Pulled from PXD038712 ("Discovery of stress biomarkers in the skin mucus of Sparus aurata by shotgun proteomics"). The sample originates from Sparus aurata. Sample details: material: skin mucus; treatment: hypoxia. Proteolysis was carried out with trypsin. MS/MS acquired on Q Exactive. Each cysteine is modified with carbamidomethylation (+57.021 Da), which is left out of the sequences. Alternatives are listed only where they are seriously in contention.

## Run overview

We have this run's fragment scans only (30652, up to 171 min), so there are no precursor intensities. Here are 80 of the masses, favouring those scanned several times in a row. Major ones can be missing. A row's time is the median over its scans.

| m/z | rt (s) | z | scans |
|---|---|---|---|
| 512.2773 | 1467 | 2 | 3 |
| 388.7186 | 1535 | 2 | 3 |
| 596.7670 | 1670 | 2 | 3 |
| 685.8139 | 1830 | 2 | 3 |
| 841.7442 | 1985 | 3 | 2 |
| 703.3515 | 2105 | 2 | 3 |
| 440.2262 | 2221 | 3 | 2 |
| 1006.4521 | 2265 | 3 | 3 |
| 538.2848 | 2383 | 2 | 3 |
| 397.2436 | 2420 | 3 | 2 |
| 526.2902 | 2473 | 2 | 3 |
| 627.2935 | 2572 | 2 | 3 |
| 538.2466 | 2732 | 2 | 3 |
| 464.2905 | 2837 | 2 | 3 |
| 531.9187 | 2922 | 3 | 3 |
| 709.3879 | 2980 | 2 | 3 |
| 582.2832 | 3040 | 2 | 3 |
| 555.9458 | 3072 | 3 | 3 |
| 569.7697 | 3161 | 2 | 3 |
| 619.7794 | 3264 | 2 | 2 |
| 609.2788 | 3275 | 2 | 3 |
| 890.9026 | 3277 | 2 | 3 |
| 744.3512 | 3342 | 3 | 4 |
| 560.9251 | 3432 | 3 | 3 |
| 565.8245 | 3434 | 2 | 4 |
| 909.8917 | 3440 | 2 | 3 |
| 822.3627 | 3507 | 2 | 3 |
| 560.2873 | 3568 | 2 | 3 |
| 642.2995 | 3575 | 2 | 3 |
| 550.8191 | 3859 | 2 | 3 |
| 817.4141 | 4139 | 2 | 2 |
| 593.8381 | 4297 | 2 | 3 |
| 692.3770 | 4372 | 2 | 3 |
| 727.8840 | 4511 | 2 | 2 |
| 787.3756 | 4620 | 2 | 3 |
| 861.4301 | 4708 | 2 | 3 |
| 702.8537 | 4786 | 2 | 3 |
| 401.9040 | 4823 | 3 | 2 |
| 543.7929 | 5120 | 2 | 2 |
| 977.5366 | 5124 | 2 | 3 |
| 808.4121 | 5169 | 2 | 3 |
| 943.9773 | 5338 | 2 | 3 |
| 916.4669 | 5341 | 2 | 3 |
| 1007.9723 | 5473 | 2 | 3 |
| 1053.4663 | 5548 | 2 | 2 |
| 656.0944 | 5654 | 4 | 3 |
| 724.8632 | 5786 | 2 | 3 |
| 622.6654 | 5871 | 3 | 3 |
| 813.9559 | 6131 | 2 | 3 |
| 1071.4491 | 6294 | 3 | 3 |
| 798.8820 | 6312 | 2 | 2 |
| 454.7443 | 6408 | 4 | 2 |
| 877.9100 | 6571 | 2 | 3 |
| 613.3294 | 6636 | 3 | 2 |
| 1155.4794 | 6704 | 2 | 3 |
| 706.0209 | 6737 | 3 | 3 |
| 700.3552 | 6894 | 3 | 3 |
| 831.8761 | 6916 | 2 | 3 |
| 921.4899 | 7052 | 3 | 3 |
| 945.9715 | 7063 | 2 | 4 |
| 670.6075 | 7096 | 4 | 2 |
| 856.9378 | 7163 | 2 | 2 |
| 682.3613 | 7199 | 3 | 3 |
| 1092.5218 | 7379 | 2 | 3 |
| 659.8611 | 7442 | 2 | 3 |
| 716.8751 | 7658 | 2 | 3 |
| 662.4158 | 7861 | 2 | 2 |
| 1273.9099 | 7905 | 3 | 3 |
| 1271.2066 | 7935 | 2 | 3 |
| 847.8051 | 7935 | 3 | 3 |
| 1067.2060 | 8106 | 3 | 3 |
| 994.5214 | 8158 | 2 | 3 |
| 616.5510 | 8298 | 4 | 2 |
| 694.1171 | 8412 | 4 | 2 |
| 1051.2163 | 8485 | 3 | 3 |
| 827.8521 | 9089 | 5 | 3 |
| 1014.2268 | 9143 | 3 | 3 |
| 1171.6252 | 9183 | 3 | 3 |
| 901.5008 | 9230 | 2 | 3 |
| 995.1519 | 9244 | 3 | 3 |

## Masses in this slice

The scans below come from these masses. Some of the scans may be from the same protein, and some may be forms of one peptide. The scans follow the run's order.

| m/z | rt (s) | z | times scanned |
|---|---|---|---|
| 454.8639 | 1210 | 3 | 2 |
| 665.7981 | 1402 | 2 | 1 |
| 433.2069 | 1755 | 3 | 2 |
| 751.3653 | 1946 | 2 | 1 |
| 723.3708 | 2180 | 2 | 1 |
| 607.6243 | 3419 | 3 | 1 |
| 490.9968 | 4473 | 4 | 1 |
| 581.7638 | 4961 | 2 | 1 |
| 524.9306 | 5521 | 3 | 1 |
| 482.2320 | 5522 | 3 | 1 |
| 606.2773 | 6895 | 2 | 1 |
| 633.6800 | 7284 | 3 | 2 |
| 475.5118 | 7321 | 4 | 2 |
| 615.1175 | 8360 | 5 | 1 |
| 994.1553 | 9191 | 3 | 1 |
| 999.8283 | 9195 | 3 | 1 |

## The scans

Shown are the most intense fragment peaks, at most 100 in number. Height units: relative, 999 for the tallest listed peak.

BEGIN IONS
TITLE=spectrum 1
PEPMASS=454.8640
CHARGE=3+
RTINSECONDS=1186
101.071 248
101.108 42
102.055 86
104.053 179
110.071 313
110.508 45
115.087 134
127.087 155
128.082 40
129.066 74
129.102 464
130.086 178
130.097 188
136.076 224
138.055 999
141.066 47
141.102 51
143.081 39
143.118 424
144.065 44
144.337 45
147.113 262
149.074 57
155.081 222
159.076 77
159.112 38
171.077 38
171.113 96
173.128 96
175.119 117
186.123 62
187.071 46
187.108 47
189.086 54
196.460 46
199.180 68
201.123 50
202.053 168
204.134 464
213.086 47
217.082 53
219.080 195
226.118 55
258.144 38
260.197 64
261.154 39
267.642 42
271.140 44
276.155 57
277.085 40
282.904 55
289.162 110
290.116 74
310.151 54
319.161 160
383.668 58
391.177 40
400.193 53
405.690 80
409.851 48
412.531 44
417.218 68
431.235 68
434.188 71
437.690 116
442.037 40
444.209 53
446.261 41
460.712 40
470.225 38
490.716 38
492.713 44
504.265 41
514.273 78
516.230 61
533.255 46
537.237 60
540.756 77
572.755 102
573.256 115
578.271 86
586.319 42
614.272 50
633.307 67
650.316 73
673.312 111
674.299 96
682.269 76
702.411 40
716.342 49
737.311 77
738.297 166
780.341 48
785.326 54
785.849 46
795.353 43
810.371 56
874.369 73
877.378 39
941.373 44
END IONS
Peptide candidates:
- AM(+15.99)AAQHGM(+15.99)VDDGK [secure, 99%]
Source protein: Scinderin like b (scinlb, A0A671XSP4)
Ions assigned: {"imm Q": 101.071, "imm K": 101.108, "imm M": 104.053, "imm H": 110.071, "y1-H2O": 129.102, "y1-NH3": 130.086, "y1": 147.113, "b2-CH4SO": 155.081, "y2-H2O": 186.123, "y2-NH3": 187.108, "y2": 204.134, "b2": 219.080, "b3-CH4SO": 226.118, "internal-AAQ": 271.140, "b3": 290.116, "y3": 319.161, "y8-CH4SO++": 405.690, "y4": 434.188, "y8++": 437.690, "y9-H2O++": 492.713, "y5-NH3": 516.230, "y5": 533.255, "y10++": 537.237, "y11-CH4SO++": 540.756, "y11++": 572.755, "y11++ 13C": 573.256, "y7-CH4SO": 673.312, "y7": 737.311, "y8-CH4SO": 810.371, "y8": 874.369}

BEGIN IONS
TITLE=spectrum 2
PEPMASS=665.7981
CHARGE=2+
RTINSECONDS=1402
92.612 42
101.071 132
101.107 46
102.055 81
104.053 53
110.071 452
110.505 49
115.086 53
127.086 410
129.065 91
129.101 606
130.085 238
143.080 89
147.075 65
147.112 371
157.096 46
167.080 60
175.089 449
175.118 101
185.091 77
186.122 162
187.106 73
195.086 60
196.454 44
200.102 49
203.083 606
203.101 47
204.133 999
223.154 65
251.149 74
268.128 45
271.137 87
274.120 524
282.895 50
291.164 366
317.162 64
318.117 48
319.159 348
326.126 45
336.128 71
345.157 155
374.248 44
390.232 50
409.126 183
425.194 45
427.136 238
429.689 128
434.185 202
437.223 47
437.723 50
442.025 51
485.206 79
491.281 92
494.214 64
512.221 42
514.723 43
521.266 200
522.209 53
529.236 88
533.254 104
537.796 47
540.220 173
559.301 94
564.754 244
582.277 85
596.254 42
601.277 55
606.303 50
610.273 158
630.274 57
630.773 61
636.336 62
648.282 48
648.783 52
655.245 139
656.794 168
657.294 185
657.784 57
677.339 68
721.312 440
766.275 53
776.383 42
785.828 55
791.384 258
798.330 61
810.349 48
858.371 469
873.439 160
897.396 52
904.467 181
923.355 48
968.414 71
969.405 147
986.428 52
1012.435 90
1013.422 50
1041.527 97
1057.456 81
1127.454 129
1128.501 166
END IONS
Against scan 1, this peptide measures about 31.99 Da lighter. Shared peaks include scan 1's y1, y2, y3, y4 and y5.
Peptide candidates:
- AMAAQHGMVDDGK [secure, 99%]
Source protein: Scinderin like b (scinlb, A0A671XSP4)
Ions assigned: {"imm Q": 101.071, "imm K": 101.107, "imm M": 104.053, "imm H": 110.071, "internal-AA-CO": 115.086, "y1-H2O": 129.101, "y1-NH3": 130.085, "internal-AA": 143.080, "y1": 147.112, "a2": 175.089, "y2-H2O": 186.122, "y2-NH3": 187.106, "internal-HG": 195.086, "internal-AQ": 200.102, "b2": 203.083, "y2": 204.133, "internal-AAQ": 271.137, "b3": 274.120, "a4": 317.162, "y3": 319.159, "internal-HGM": 326.126, "b4": 345.157, "internal-HGMV": 425.194, "y8++": 429.689, "y4": 434.185, "y9-NH3++": 485.206, "y10++": 529.236, "y5": 533.254, "y11++": 564.754, "a6": 582.277, "b6": 610.273, "y12++": 630.274, "y12++ 13C": 630.773, "y7": 721.312, "b8": 798.330, "y8": 858.371, "b9": 897.396, "y9-H2O": 968.414, "y9-NH3": 969.405, "y9": 986.428, "b10": 1012.435, "y10": 1057.456, "b11": 1127.454, "y11": 1128.501}

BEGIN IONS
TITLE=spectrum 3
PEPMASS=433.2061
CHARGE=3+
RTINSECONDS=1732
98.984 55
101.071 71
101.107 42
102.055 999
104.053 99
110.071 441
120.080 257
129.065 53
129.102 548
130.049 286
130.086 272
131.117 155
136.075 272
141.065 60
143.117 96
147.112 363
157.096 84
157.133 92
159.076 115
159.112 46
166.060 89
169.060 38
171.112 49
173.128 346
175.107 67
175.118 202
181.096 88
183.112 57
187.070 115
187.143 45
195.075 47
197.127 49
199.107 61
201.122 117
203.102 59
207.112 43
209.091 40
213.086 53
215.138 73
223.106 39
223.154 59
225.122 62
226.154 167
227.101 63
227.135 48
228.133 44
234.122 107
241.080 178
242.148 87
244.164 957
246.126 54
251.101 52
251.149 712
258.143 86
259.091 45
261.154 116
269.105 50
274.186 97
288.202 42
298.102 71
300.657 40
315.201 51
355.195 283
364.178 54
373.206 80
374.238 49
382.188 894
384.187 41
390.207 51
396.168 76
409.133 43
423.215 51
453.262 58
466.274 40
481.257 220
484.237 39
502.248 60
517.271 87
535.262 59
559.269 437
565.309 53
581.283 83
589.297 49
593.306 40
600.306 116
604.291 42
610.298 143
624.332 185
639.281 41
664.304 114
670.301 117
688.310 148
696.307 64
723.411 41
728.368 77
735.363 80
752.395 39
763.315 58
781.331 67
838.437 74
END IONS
Peptide candidates:
- LHMVEEGEEPK [secure, 99%]
Source protein: Scinderin like b (scinlb, A0A671XSP4)
Ions assigned: {"imm K": 101.107, "imm E": 102.055, "imm M": 104.053, "imm H": 110.071, "y1-H2O": 129.102, "y1-NH3": 130.086, "y1": 147.112, "internal-EG-CO": 159.076, "internal-EG-H2O": 169.060, "internal-EG": 187.070, "internal-EP-CO": 199.107, "internal-EP-H2O": 209.091, "a2": 223.154, "y2-H2O": 226.154, "internal-EP": 227.101, "y2-NH3": 227.135, "internal-EE-H2O": 241.080, "y2": 244.164, "b2": 251.149, "internal-EE": 259.091, "internal-HM": 269.105, "y3-H2O": 355.195, "b3-H2O": 364.178, "y3": 373.206, "b3": 382.188, "a4": 453.262, "b4": 481.257, "y4-H2O": 484.237, "y4": 502.248, "y5": 559.269, "b5": 610.298, "y6-H2O": 670.301, "y6": 688.310}

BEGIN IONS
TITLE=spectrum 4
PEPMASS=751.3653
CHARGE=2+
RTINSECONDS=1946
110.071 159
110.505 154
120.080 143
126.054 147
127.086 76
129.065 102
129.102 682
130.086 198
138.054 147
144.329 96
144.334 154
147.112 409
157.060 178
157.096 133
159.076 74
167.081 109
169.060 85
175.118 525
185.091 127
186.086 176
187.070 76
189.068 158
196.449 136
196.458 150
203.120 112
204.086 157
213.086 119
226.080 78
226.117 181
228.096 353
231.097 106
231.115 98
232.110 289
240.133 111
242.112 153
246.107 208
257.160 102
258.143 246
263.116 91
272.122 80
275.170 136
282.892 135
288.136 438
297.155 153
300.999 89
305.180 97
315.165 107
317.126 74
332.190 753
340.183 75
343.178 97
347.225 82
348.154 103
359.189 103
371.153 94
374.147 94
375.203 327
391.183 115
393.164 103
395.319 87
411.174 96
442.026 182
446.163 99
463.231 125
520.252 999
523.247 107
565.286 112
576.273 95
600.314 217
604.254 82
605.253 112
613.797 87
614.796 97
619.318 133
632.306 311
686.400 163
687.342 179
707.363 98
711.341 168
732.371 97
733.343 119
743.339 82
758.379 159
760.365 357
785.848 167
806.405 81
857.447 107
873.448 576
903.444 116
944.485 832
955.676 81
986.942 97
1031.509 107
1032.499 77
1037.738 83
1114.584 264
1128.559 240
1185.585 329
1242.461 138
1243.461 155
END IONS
Peptide candidates:
- SSAAGPSSVASPQPMK [probable, 90%]
Source protein: Cyclin-K (CCNK, A0A671V1P5)
Ions assigned: {"y1-H2O": 129.102, "y1-NH3": 130.086, "y1": 147.112, "b2-H2O": 157.060, "internal-AGP": 226.117, "b3-H2O": 228.096, "internal-SVA-H2O": 240.133, "internal-GPS": 242.112, "b3": 246.107, "internal-SVA": 258.143, "internal-PSS": 272.122, "internal-AAGP": 297.155, "y3": 375.203, "y5": 600.314, "y6": 687.342, "y7": 758.379, "y8": 857.447, "y9": 944.485, "y10": 1031.509, "y11": 1128.559, "y12": 1185.585}
Further peaks fit a co-eluting peptide: ASTEGIAIQGQQGSR (2+, m/z 751.88): b2 159.076, y1 175.118, y6 632.306, y7 760.365, y8 873.448, y11 1114.584

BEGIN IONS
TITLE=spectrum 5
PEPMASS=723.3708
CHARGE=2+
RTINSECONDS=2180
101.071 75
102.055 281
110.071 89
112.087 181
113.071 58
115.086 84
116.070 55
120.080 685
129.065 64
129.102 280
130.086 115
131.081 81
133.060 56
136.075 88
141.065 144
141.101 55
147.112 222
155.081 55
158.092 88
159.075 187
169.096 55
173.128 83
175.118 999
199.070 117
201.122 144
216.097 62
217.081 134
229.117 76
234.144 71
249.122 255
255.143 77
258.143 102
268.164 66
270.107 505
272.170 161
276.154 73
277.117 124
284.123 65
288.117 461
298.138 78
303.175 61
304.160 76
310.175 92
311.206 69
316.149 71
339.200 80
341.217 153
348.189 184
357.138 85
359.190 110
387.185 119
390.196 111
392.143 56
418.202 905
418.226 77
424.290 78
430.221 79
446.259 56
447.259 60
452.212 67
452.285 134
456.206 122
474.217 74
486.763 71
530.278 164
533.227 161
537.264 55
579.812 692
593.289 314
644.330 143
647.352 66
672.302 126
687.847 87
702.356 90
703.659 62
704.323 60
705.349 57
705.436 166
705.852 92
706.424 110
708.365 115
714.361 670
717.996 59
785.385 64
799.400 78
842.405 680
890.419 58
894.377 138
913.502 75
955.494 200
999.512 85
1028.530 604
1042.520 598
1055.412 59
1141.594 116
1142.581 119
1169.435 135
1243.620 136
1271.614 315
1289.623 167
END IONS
Peptide candidates:
- ASEVSIGIRDNER [secure, 99%]
Source protein: Scinderin like b (scinlb, A0A671XSP4)
Ions assigned: {"imm E": 102.055, "imm R-NH3": 112.087, "a2": 131.081, "b2-H2O": 141.065, "y1-NH3": 158.092, "b2": 159.075, "internal-SI-CO": 173.128, "y1": 175.118, "internal-SE-H2O": 199.070, "internal-SI": 201.122, "internal-SE": 217.081, "internal-EV": 229.117, "internal-SIG": 258.143, "b3-H2O": 270.107, "b3": 288.117, "internal-SEV-H2O": 298.138, "y2": 304.160, "internal-SEV": 316.149, "a4": 359.190, "b4": 387.185, "y3": 418.202, "y7++": 430.221, "b5-H2O": 456.206, "b5": 474.217, "y8++": 486.763, "y9++": 530.278, "y4": 533.227, "y10++": 579.812, "y5-NH3": 672.302, "y12++": 687.847, "precursor-H2O++": 714.361, "y6-NH3": 785.385, "y7-NH3": 842.405, "b9": 913.502, "y8-NH3": 955.494, "b10": 1028.530, "y9-NH3": 1042.520, "y10-NH3": 1141.594, "b11": 1142.581, "a12": 1243.620, "b12": 1271.614}

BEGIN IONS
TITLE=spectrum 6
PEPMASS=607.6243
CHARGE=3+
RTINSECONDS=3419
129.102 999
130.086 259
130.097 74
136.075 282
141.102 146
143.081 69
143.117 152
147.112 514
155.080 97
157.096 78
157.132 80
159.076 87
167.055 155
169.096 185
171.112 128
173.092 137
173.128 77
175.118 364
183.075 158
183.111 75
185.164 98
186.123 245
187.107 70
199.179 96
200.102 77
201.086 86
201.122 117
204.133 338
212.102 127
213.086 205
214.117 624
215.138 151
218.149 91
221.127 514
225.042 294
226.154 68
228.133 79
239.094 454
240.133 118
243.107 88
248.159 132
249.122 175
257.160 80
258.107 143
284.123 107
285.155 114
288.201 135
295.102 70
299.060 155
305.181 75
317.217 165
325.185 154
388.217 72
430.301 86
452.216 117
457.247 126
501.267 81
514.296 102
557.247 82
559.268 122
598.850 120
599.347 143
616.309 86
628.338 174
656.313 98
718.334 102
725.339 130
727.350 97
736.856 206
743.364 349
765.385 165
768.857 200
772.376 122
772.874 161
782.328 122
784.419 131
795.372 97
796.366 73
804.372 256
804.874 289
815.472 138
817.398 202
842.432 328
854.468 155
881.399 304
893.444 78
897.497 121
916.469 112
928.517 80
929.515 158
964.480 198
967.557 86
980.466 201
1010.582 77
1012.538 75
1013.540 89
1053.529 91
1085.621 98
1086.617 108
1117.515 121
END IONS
Peptide candidates:
- GGVASGFQHVVTNDM(+15.99)SAK [secure, 99%]
Source protein: Scinderin like b (scinlb, A0A671XSP4)
Ions assigned: {"y1-H2O": 129.102, "y1-NH3": 130.086, "y1": 147.112, "a3": 186.123, "y2-NH3": 201.122, "b3": 214.117, "y2": 218.149, "internal-GVA": 228.133, "a4": 257.160, "y5++": 284.123, "b4": 285.155, "y3": 305.181, "y4-CH4SO": 388.217, "y4": 452.216, "y10++": 559.268, "y7-CH4SO": 718.334, "y13++": 725.339, "y14-CH4SO++": 736.856, "y14++": 768.857, "y15-CH4SO++": 772.376, "y15-CH4SO++ 13C": 772.874, "y7": 782.328, "y15-H2O++": 795.372, "y15++": 804.372, "y15++ 13C": 804.874, "y8-CH4SO": 817.398, "y8": 881.399, "y9-CH4SO": 916.469, "y9": 980.466, "y10-CH4SO": 1053.529, "y10": 1117.515}

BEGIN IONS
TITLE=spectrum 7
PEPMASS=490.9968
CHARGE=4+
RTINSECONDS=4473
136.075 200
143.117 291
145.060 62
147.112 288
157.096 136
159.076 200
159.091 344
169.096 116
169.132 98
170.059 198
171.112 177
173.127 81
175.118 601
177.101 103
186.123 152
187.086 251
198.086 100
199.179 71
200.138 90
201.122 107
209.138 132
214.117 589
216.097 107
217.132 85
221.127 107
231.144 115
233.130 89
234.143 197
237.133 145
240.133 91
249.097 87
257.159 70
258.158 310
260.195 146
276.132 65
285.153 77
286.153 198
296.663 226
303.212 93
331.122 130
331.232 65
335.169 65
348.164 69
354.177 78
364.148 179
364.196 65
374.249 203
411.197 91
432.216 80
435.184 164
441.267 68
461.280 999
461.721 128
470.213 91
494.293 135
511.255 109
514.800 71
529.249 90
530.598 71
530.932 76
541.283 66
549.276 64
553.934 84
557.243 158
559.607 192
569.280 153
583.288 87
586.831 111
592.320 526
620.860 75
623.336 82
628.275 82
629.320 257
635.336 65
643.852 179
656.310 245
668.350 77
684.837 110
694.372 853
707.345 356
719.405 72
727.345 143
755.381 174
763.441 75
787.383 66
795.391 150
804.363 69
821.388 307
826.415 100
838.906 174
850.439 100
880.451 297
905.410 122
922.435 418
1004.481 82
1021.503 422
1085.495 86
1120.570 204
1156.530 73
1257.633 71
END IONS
Compared with scan 6, this peptide measures about 140.11 Da heavier. Recurring here: that scan's b3 and b4. Shifted by that mass, divided by the ion's charge: scan 6's y4 to 592.320 (y5 here), y5++ to 354.177 (y6++ here), y7 to 922.435 (y8 here), y8 to 1021.503 (y9 here), y9 to 1120.570 (y10 here).
Peptide candidates:
- GGVASGFQHVVTNDMSAKR [secure, 99%]
Source protein: Scinderin like b (scinlb, A0A671XSP4)
Ions assigned: {"internal-VA-CO": 143.117, "internal-SG": 145.060, "internal-GV": 157.096, "internal-AS": 159.076, "internal-VA": 171.112, "internal-VT-CO": 173.127, "y1": 175.118, "a3": 186.123, "internal-TN-H2O": 198.086, "internal-AK": 200.138, "internal-VT": 201.122, "internal-HV-CO": 209.138, "b3": 214.117, "internal-TN": 216.097, "y4++": 231.144, "internal-HV": 237.133, "a4": 257.159, "internal-FQ": 276.132, "b4": 285.153, "y5++": 296.663, "y2": 303.212, "internal-TND": 331.122, "y6++": 354.177, "y3": 374.249, "y7++": 411.197, "y4": 461.280, "y8++": 461.721, "internal-GFQH": 470.213, "y9++": 511.255, "y14+++": 530.598, "y14+++ 13C": 530.932, "y15+++": 559.607, "y16+++": 583.288, "y5": 592.320, "y11++": 629.320, "y12-NH3++": 684.837, "y6": 707.345, "y14++": 795.391, "y7-NH3": 804.363, "y7": 821.388, "y15++": 838.906, "y8-NH3": 905.410, "y8": 922.435, "y9-NH3": 1004.481, "y9": 1021.503, "y10": 1120.570, "y11": 1257.633}

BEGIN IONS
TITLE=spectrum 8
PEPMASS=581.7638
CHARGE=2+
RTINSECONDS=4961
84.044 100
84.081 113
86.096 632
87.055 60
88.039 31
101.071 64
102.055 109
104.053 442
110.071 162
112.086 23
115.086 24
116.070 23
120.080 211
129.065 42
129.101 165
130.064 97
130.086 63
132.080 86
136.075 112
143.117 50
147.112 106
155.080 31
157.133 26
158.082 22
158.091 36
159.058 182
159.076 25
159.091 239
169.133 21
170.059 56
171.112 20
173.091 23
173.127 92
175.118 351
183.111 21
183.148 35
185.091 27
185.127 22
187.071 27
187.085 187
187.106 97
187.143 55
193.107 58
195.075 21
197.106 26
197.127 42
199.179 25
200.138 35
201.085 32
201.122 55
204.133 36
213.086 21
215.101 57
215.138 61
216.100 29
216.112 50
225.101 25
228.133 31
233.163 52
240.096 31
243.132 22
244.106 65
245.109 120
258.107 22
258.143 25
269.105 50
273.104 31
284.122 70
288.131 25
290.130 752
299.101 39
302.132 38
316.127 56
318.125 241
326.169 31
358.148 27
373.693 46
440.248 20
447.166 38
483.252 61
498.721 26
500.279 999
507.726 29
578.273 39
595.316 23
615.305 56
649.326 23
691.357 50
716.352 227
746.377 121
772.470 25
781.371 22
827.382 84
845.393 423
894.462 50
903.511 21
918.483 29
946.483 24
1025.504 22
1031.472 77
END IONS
Peptide candidates:
- MWETDPLDR [secure, 99%]
Source protein: Scinderin like b (scinlb, A0A671XSP4)
Ions assigned: {"imm E-H2O": 84.044, "imm L/I": 86.096, "imm D": 88.039, "imm E": 102.055, "imm M": 104.053, "imm R-NH3": 112.086, "y1-NH3": 158.091, "imm W": 159.091, "y1": 175.118, "internal-DP-CO": 185.091, "internal-DP": 213.086, "internal-WE-CO": 288.131, "a2": 290.130, "internal-WE": 316.127, "b2": 318.125, "internal-DPL": 326.169, "b3": 447.166, "y4-NH3": 483.252, "y4": 500.279, "y8-NH3++": 507.726, "y5": 615.305, "y6": 716.352, "y7-H2O": 827.382, "y7": 845.393, "y8": 1031.472}

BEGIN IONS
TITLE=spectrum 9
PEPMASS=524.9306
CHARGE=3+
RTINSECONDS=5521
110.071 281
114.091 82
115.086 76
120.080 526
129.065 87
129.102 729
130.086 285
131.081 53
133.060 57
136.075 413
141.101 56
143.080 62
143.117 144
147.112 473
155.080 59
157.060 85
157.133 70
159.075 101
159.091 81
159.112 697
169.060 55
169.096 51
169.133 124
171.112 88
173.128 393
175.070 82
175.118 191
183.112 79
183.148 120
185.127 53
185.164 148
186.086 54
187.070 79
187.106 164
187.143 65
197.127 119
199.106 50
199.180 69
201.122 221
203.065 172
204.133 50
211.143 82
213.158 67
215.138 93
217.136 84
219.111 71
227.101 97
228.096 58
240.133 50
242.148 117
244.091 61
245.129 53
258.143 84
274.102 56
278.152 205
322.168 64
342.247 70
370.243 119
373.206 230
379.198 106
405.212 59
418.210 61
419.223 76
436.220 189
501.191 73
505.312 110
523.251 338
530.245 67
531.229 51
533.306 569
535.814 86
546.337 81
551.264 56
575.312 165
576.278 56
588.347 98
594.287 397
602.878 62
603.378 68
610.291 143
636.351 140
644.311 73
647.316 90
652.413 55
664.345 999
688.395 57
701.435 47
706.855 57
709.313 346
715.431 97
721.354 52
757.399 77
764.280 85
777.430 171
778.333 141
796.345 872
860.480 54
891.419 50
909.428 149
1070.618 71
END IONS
Peptide candidates:
- KGALYMISDASGTMK [secure, 99%]
Source protein: Scinderin like b (scinlb, A0A671XSP4)
Ions assigned: {"b3-H2O++": 120.080, "internal-GA": 129.065, "y1-H2O": 129.102, "y1-NH3": 130.086, "internal-AS-CO": 131.081, "imm Y": 136.075, "y1": 147.112, "internal-AL-CO": 157.133, "internal-AS": 159.075, "b2-NH3": 169.096, "internal-IS-CO": 173.128, "internal-SD-CO": 175.070, "internal-IS-H2O": 183.112, "internal-AL": 185.127, "internal-DA": 187.070, "internal-IS": 201.122, "internal-SD": 203.065, "internal-MI-CO": 217.136, "b3-NH3": 240.133, "internal-GAL": 242.148, "internal-MI": 245.129, "internal-SDA": 274.102, "y2": 278.152, "a4": 342.247, "b4": 370.243, "y3": 379.198, "internal-GALY": 405.212, "y4-H2O": 418.210, "y4": 436.220, "a5": 505.312, "y5": 523.251, "b5": 533.306, "y6-H2O": 576.278, "y6": 594.287, "a6": 636.351, "b6-NH3": 647.316, "b6": 664.345, "y7": 709.313, "b7": 777.430, "y8-H2O": 778.333, "y8": 796.345, "y9-H2O": 891.419, "y9": 909.428}

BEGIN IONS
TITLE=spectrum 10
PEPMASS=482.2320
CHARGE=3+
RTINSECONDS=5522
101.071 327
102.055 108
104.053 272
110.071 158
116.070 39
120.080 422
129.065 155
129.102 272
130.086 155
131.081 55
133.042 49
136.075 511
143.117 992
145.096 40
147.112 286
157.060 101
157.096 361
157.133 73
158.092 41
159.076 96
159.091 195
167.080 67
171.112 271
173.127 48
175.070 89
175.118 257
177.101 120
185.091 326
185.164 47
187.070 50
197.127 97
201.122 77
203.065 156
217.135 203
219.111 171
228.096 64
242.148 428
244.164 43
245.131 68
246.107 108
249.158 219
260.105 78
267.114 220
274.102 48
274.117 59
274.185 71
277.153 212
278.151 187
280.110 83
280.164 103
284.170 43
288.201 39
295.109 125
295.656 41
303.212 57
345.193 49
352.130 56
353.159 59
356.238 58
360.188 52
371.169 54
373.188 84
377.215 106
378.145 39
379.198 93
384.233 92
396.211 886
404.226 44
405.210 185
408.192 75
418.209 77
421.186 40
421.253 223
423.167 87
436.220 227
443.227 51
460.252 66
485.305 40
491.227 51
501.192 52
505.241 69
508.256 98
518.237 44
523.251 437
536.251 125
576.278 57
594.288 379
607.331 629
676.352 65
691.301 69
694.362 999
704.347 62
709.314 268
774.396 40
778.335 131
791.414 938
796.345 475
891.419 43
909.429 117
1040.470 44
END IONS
Relative to scan 9, this peptide measures about 128.10 Da lighter. Shared peaks include scan 9's y2, y3, y4, y5, y6, y7, y8 and y9. Shifted by that mass: scan 9's b4 to 242.148 (b3 here), b5 to 405.210 (b4 here), b6 to 536.251 (b5 here).
Peptide candidates:
- GALYMISDASGTMK [secure, 99%]
Source protein: Scinderin like b (scinlb, A0A671XSP4)
Ions assigned: {"a2": 101.071, "imm M": 104.053, "b2": 129.065, "y1-H2O": 129.102, "y1-NH3": 130.086, "imm Y": 136.075, "y1": 147.112, "internal-SGT-H2O": 228.096, "b3": 242.148, "internal-SGT": 246.107, "internal-SDA": 274.102, "y2": 278.151, "a4": 377.215, "y3": 379.198, "b4": 405.210, "internal-LYM": 408.192, "y4-H2O": 418.209, "y4": 436.220, "y5-H2O": 505.241, "a5": 508.256, "b5-H2O": 518.237, "y5": 523.251, "b5": 536.251, "y6-H2O": 576.278, "y6": 594.288, "y7-H2O": 691.301, "y7": 709.314, "y8-H2O": 778.335, "y8": 796.345, "y9-H2O": 891.419, "y9": 909.429, "y10": 1040.470}

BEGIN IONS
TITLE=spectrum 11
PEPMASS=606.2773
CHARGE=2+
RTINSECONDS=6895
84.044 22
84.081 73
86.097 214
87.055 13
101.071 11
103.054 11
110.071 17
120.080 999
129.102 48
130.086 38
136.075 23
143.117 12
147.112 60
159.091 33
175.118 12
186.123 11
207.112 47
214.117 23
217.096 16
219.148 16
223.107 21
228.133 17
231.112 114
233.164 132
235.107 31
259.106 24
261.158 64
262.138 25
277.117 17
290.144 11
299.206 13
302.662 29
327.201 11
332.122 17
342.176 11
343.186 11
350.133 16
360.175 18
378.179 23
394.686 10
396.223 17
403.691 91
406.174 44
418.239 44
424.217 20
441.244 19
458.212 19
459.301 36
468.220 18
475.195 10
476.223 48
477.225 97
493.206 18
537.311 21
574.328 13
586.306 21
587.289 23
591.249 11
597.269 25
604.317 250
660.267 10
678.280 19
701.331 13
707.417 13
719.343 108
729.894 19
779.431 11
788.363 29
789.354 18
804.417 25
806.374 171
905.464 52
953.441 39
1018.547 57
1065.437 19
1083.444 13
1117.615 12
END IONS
Peptide candidates:
- (-17.03)-QFFSDWRDK [secure, 99%]
Source protein: Scinderin like b (scinlb, A0A671XSP4)
Ions assigned: {"a1": 84.044, "imm K-NH3": 84.081, "imm Q": 101.071, "imm F": 120.080, "y1-H2O": 129.102, "y1-NH3": 130.086, "y1": 147.112, "imm W": 159.091, "internal-FS-CO": 207.112, "internal-FS-H2O": 217.096, "a2": 231.112, "internal-FS": 235.107, "b2": 259.106, "y2": 262.138, "y4++": 302.662, "internal-FSD-H2O": 332.122, "internal-WR": 343.186, "internal-FSD": 350.133, "y5++": 360.175, "a3": 378.179, "y6-H2O++": 394.686, "y6++": 403.691, "b3": 406.174, "y3": 418.239, "internal-DWR": 458.212, "y7-H2O++": 468.220, "b4-H2O": 475.195, "y7++": 477.225, "b4": 493.206, "y4-H2O": 586.306, "y4-NH3": 587.289, "precursor-H2O++": 597.269, "y4": 604.317, "y5-H2O": 701.331, "y5": 719.343, "y6-H2O": 788.363, "y6-NH3": 789.354, "y6": 806.374, "y7": 953.441, "b8": 1065.437}

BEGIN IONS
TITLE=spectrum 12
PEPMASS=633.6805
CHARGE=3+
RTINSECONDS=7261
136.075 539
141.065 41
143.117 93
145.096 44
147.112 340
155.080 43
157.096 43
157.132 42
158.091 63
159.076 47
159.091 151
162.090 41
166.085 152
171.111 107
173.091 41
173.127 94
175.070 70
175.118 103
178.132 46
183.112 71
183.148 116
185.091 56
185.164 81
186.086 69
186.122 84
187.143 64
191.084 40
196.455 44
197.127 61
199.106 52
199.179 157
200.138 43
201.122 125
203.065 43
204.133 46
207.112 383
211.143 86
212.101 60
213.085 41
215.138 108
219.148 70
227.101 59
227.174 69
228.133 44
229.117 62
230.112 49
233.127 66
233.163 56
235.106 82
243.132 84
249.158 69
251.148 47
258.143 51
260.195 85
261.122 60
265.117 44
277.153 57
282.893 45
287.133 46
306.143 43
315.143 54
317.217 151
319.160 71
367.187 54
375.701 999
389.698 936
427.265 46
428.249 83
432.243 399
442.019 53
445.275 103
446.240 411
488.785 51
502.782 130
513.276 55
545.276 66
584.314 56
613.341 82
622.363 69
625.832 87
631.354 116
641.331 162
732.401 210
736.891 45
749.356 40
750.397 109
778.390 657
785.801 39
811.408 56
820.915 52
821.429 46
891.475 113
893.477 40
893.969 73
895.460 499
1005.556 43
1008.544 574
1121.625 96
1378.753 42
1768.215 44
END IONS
Peptide candidates:
- LGGREQHIIYTWQGLK [secure, 99%]
Source protein: Scinderin like b (scinlb, A0A671XSP4)
Ions assigned: {"imm Y": 136.075, "a2": 143.117, "y1": 147.112, "internal-QG-CO": 158.091, "imm W": 159.091, "b2": 171.111, "internal-QG": 186.086, "internal-II-CO": 199.179, "a3": 200.138, "internal-II": 227.174, "b3": 228.133, "internal-IY-CO": 249.158, "internal-HI": 251.148, "y2": 260.195, "internal-YT": 265.117, "internal-IY": 277.153, "internal-WQ": 315.143, "y3": 317.217, "b7++": 389.698, "y4-H2O": 427.265, "y4-NH3": 428.249, "y4": 445.275, "b8++": 446.240, "b9++": 502.782, "b5": 513.276, "b10++": 584.314, "a6": 613.341, "b11-H2O++": 625.832, "y5": 631.354, "b6": 641.331, "y6": 732.401, "a7": 750.397, "b7": 778.390, "b14-H2O++": 811.408, "b8": 891.475, "y7": 895.460, "y8": 1008.544, "y9": 1121.625}

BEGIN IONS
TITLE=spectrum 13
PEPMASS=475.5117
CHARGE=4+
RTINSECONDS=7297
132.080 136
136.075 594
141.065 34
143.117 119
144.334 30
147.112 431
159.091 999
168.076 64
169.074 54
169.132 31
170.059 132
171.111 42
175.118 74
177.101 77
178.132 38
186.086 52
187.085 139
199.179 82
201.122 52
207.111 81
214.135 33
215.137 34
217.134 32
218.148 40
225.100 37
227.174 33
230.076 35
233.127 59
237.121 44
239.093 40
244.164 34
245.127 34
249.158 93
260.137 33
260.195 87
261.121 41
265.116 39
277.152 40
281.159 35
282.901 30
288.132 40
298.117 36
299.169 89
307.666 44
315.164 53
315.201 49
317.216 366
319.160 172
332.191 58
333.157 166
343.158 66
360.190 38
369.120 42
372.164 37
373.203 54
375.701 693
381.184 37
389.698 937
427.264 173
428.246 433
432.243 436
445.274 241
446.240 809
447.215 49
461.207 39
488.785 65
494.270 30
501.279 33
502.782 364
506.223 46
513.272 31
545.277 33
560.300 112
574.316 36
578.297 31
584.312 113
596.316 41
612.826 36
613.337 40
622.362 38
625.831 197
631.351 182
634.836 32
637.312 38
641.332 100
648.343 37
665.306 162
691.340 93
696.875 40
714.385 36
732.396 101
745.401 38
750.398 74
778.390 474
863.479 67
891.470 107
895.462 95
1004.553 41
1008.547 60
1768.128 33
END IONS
The same neutral mass as scan 12, in a different charge state. The peaks in common include scan 12's y1, y2, y3, y4, y5, y6, y7 and y8.
Peptide candidates:
- LGGREQHIIYTWQGLK [secure, 99%]
Source protein: Scinderin like b (scinlb, A0A671XSP4)
Ions assigned: {"imm Y": 136.075, "a2": 143.117, "y1": 147.112, "imm W": 159.091, "b2": 171.111, "internal-QG": 186.086, "internal-II-CO": 199.179, "internal-II": 227.174, "internal-YT-CO": 237.121, "internal-IY-CO": 249.158, "b7+++": 260.137, "y2": 260.195, "internal-YT": 265.116, "internal-IY": 277.152, "internal-TW": 288.132, "internal-QGL": 299.169, "y5-NH3++": 307.666, "y3": 317.216, "internal-WQG": 372.164, "b7-NH3++": 381.184, "b7++": 389.698, "y4-H2O": 427.264, "y4-NH3": 428.246, "y4": 445.274, "b8++": 446.240, "b9-NH3++": 494.270, "b9++": 502.782, "b5": 513.272, "b10++": 584.312, "a6": 613.337, "b11-H2O++": 625.831, "y5": 631.351, "b11++": 634.836, "b6": 641.332, "y6-H2O": 714.385, "y6": 732.396, "a7": 750.398, "b7": 778.390, "a8": 863.479, "b8": 891.470, "y7": 895.462, "b9": 1004.553, "y8": 1008.547}

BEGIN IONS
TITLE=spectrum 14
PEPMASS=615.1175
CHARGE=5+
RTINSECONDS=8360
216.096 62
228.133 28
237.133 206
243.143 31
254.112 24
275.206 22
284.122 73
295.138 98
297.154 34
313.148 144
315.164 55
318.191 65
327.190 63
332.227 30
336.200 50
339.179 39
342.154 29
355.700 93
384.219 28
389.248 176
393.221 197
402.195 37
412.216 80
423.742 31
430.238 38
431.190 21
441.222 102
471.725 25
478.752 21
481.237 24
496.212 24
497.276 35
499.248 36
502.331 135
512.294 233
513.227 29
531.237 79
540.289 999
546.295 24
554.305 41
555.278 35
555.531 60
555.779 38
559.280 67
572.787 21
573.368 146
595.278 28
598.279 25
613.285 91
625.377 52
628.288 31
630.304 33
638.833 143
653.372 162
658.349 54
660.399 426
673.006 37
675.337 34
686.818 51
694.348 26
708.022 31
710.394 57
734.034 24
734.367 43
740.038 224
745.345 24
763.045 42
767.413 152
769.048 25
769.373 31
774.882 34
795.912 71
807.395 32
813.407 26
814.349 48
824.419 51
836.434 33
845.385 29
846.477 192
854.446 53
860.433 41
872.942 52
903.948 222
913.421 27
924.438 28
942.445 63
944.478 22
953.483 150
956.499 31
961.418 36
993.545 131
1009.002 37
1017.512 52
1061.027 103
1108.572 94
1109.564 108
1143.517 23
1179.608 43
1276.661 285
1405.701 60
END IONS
Peptide candidates:
- HVVGFLGGSPSQVSEGKEPADFWSALGGKK [secure, 99%]
Source protein: Scinderin like b (scinlb, A0A671XSP4)
Ions assigned: {"internal-SQ": 216.096, "internal-QV": 228.133, "b2": 237.133, "internal-GGK": 243.143, "y2": 275.206, "internal-PAD": 284.122, "internal-PSQ-H2O": 295.138, "internal-SQV-H2O": 297.154, "internal-PSQ": 313.148, "internal-SQV": 315.164, "b3-H2O": 318.191, "b6++": 327.190, "y3": 332.227, "b3": 336.200, "b7++": 355.700, "y4": 389.248, "b4": 393.221, "internal-SQVS": 402.195, "internal-PSQV": 412.216, "y8++": 423.742, "internal-PADF": 431.190, "y9++": 497.276, "internal-PSQVS": 499.248, "y5": 502.331, "a5": 512.294, "b5": 540.289, "y6": 573.368, "a6": 625.377, "internal-PSQVSE": 628.288, "y12++": 638.833, "b6": 653.372, "y7": 660.399, "y13-H2O++": 694.348, "b7": 710.394, "y21+++": 740.038, "b8": 767.413, "y22+++": 769.048, "y15++": 795.912, "b9-H2O": 836.434, "y8": 846.477, "b9": 854.446, "y16++": 860.433, "y17++": 903.948, "y18-H2O++": 944.478, "y18++": 953.483, "y9": 993.545, "y19-NH3++": 1009.002, "y19++": 1017.512, "y20++": 1061.027, "y10": 1108.572, "y11": 1179.608, "y12": 1276.661, "y13": 1405.701}

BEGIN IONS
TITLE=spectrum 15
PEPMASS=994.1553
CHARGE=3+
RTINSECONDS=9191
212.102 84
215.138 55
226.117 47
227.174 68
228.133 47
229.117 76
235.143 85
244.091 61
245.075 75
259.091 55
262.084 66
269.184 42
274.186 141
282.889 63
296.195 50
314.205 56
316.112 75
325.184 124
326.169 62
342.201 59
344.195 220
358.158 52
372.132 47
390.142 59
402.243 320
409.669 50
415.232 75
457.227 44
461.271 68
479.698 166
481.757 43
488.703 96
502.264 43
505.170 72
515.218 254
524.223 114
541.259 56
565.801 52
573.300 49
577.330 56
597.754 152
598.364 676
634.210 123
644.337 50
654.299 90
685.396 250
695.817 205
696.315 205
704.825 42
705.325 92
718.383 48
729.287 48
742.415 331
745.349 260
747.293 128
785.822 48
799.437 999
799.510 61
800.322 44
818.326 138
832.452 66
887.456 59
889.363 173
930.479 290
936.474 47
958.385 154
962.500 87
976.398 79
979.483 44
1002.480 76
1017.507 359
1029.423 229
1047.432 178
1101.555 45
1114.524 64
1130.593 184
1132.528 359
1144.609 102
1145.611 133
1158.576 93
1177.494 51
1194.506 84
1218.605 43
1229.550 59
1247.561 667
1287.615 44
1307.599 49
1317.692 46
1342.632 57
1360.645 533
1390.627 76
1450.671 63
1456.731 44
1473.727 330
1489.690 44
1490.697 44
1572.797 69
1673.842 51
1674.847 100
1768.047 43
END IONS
Peptide candidates:
- CTQDELAASAFLTVLLDDSMGGSPVQVR [secure, 99%]
Source protein: Scinderin like b (scinlb, A0A671XSP4)
Ions assigned: {"internal-LT": 215.138, "internal-LL": 227.174, "internal-VQ": 228.133, "internal-LD": 229.117, "internal-QD": 244.091, "internal-DE": 245.075, "b2": 262.084, "y2": 274.186, "internal-LTV-H2O": 296.195, "internal-LTV": 314.205, "internal-PVQ": 325.184, "internal-LLD": 342.201, "internal-DEL": 358.158, "b3-H2O": 372.132, "b3": 390.142, "y3": 402.243, "y9-NH3++": 457.227, "internal-FLTV": 461.271, "b4": 505.170, "y5": 598.364, "b5": 634.210, "y6": 685.396, "b6-H2O": 729.287, "y7": 742.415, "b6": 747.293, "y8": 799.437, "b7-H2O": 800.322, "b7": 818.326, "b8": 889.363, "y9": 930.479, "b9-H2O": 958.385, "b9": 976.398, "y10": 1017.507, "b10-H2O": 1029.423, "b10": 1047.432, "y11-H2O": 1114.524, "y11": 1132.528, "b11": 1194.506, "y12-H2O": 1229.550, "y12": 1247.561, "y13-H2O": 1342.632, "y13": 1360.645, "b13-H2O": 1390.627, "y14": 1473.727, "b14-H2O": 1489.690, "b14-H2O 13C": 1490.697, "y15": 1572.797, "y16": 1673.842, "y16 13C": 1674.847}

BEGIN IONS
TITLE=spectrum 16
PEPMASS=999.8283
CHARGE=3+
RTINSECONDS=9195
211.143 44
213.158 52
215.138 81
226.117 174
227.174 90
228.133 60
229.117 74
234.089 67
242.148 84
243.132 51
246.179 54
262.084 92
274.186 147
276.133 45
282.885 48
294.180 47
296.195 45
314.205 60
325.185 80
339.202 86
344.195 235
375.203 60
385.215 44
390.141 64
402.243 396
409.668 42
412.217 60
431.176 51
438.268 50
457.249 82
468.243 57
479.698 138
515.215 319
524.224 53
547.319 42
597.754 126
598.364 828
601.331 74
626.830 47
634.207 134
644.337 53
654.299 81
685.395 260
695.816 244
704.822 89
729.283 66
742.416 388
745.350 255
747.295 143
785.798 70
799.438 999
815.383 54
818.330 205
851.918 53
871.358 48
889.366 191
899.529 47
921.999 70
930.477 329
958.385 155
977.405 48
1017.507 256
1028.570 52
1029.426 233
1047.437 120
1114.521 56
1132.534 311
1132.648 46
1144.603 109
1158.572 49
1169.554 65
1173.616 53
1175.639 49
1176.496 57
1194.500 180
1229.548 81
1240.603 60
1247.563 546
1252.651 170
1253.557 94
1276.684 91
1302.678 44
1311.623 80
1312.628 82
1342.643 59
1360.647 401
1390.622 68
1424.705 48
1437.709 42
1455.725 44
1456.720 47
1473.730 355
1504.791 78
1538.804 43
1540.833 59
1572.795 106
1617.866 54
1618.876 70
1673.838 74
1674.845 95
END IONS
Peptide candidates:
- CTQDELAASAFLTVLLDDSM(+15.99)GGSPVQVR isolated at M+1 [probable, 90%]
Source protein: Scinderin like b (scinlb, A0A671XSP4)
Ions assigned: {"a2": 234.089, "b2": 262.084, "y2": 274.186, "internal-LTV-H2O": 296.195, "internal-LTV": 314.205, "internal-PVQ": 325.185, "y3-NH3": 385.215, "b3": 390.141, "y3": 402.243, "internal-SPVQ": 412.217, "internal-LDDS": 431.176, "y5": 598.364, "b5": 634.207, "y6": 685.395, "b6-H2O": 729.283, "y7": 742.416, "b6": 747.295, "y8": 799.438, "b7": 818.330, "b8-H2O": 871.358, "b8": 889.366, "b9-H2O": 958.385, "b10-H2O": 1029.426, "b10": 1047.437, "b11-H2O": 1176.496, "b11": 1194.500, "b13-H2O": 1390.622}

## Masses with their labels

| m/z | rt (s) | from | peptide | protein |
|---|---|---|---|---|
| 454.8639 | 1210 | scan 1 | AM(+15.99)AAQHGM(+15.99)VDDGK | scinlb |
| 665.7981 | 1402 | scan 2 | AMAAQHGMVDDGK | scinlb |
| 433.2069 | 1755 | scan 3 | LHMVEEGEEPK | scinlb |
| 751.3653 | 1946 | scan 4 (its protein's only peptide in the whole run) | SSAAGPSSVASPQPMK | CCNK (rests on one peptide) |
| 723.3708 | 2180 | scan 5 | ASEVSIGIRDNER | scinlb |
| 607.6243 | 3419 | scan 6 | GGVASGFQHVVTNDM(+15.99)SAK | scinlb |
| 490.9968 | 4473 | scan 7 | GGVASGFQHVVTNDMSAKR | scinlb |
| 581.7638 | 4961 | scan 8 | MWETDPLDR | scinlb |
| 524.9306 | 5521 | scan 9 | KGALYMISDASGTMK | scinlb |
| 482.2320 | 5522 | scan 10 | GALYMISDASGTMK | scinlb |
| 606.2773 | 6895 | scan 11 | (-17.03)-QFFSDWRDK | scinlb |
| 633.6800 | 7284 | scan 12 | LGGREQHIIYTWQGLK | scinlb |
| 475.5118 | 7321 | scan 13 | LGGREQHIIYTWQGLK | scinlb |
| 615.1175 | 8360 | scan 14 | HVVGFLGGSPSQVSEGKEPADFWSALGGKK | scinlb |
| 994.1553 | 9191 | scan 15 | CTQDELAASAFLTVLLDDSMGGSPVQVR | scinlb |
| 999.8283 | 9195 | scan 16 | CTQDELAASAFLTVLLDDSM(+15.99)GGSPVQVR isolated at M+1 | scinlb |

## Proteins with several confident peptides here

- Scans 1, 2, 3, 5, 6, 7, 8, 9, 10, 11, 12, 13, 14, 15 and 16: 12 peptides of Scinderin like b (scinlb, A0A671XSP4). These scans cover residues 125-143, 195-207, 213-223, 252-266, 346-354, 387-399, 437-480, 575-604 and 718-726 of its 731 residues.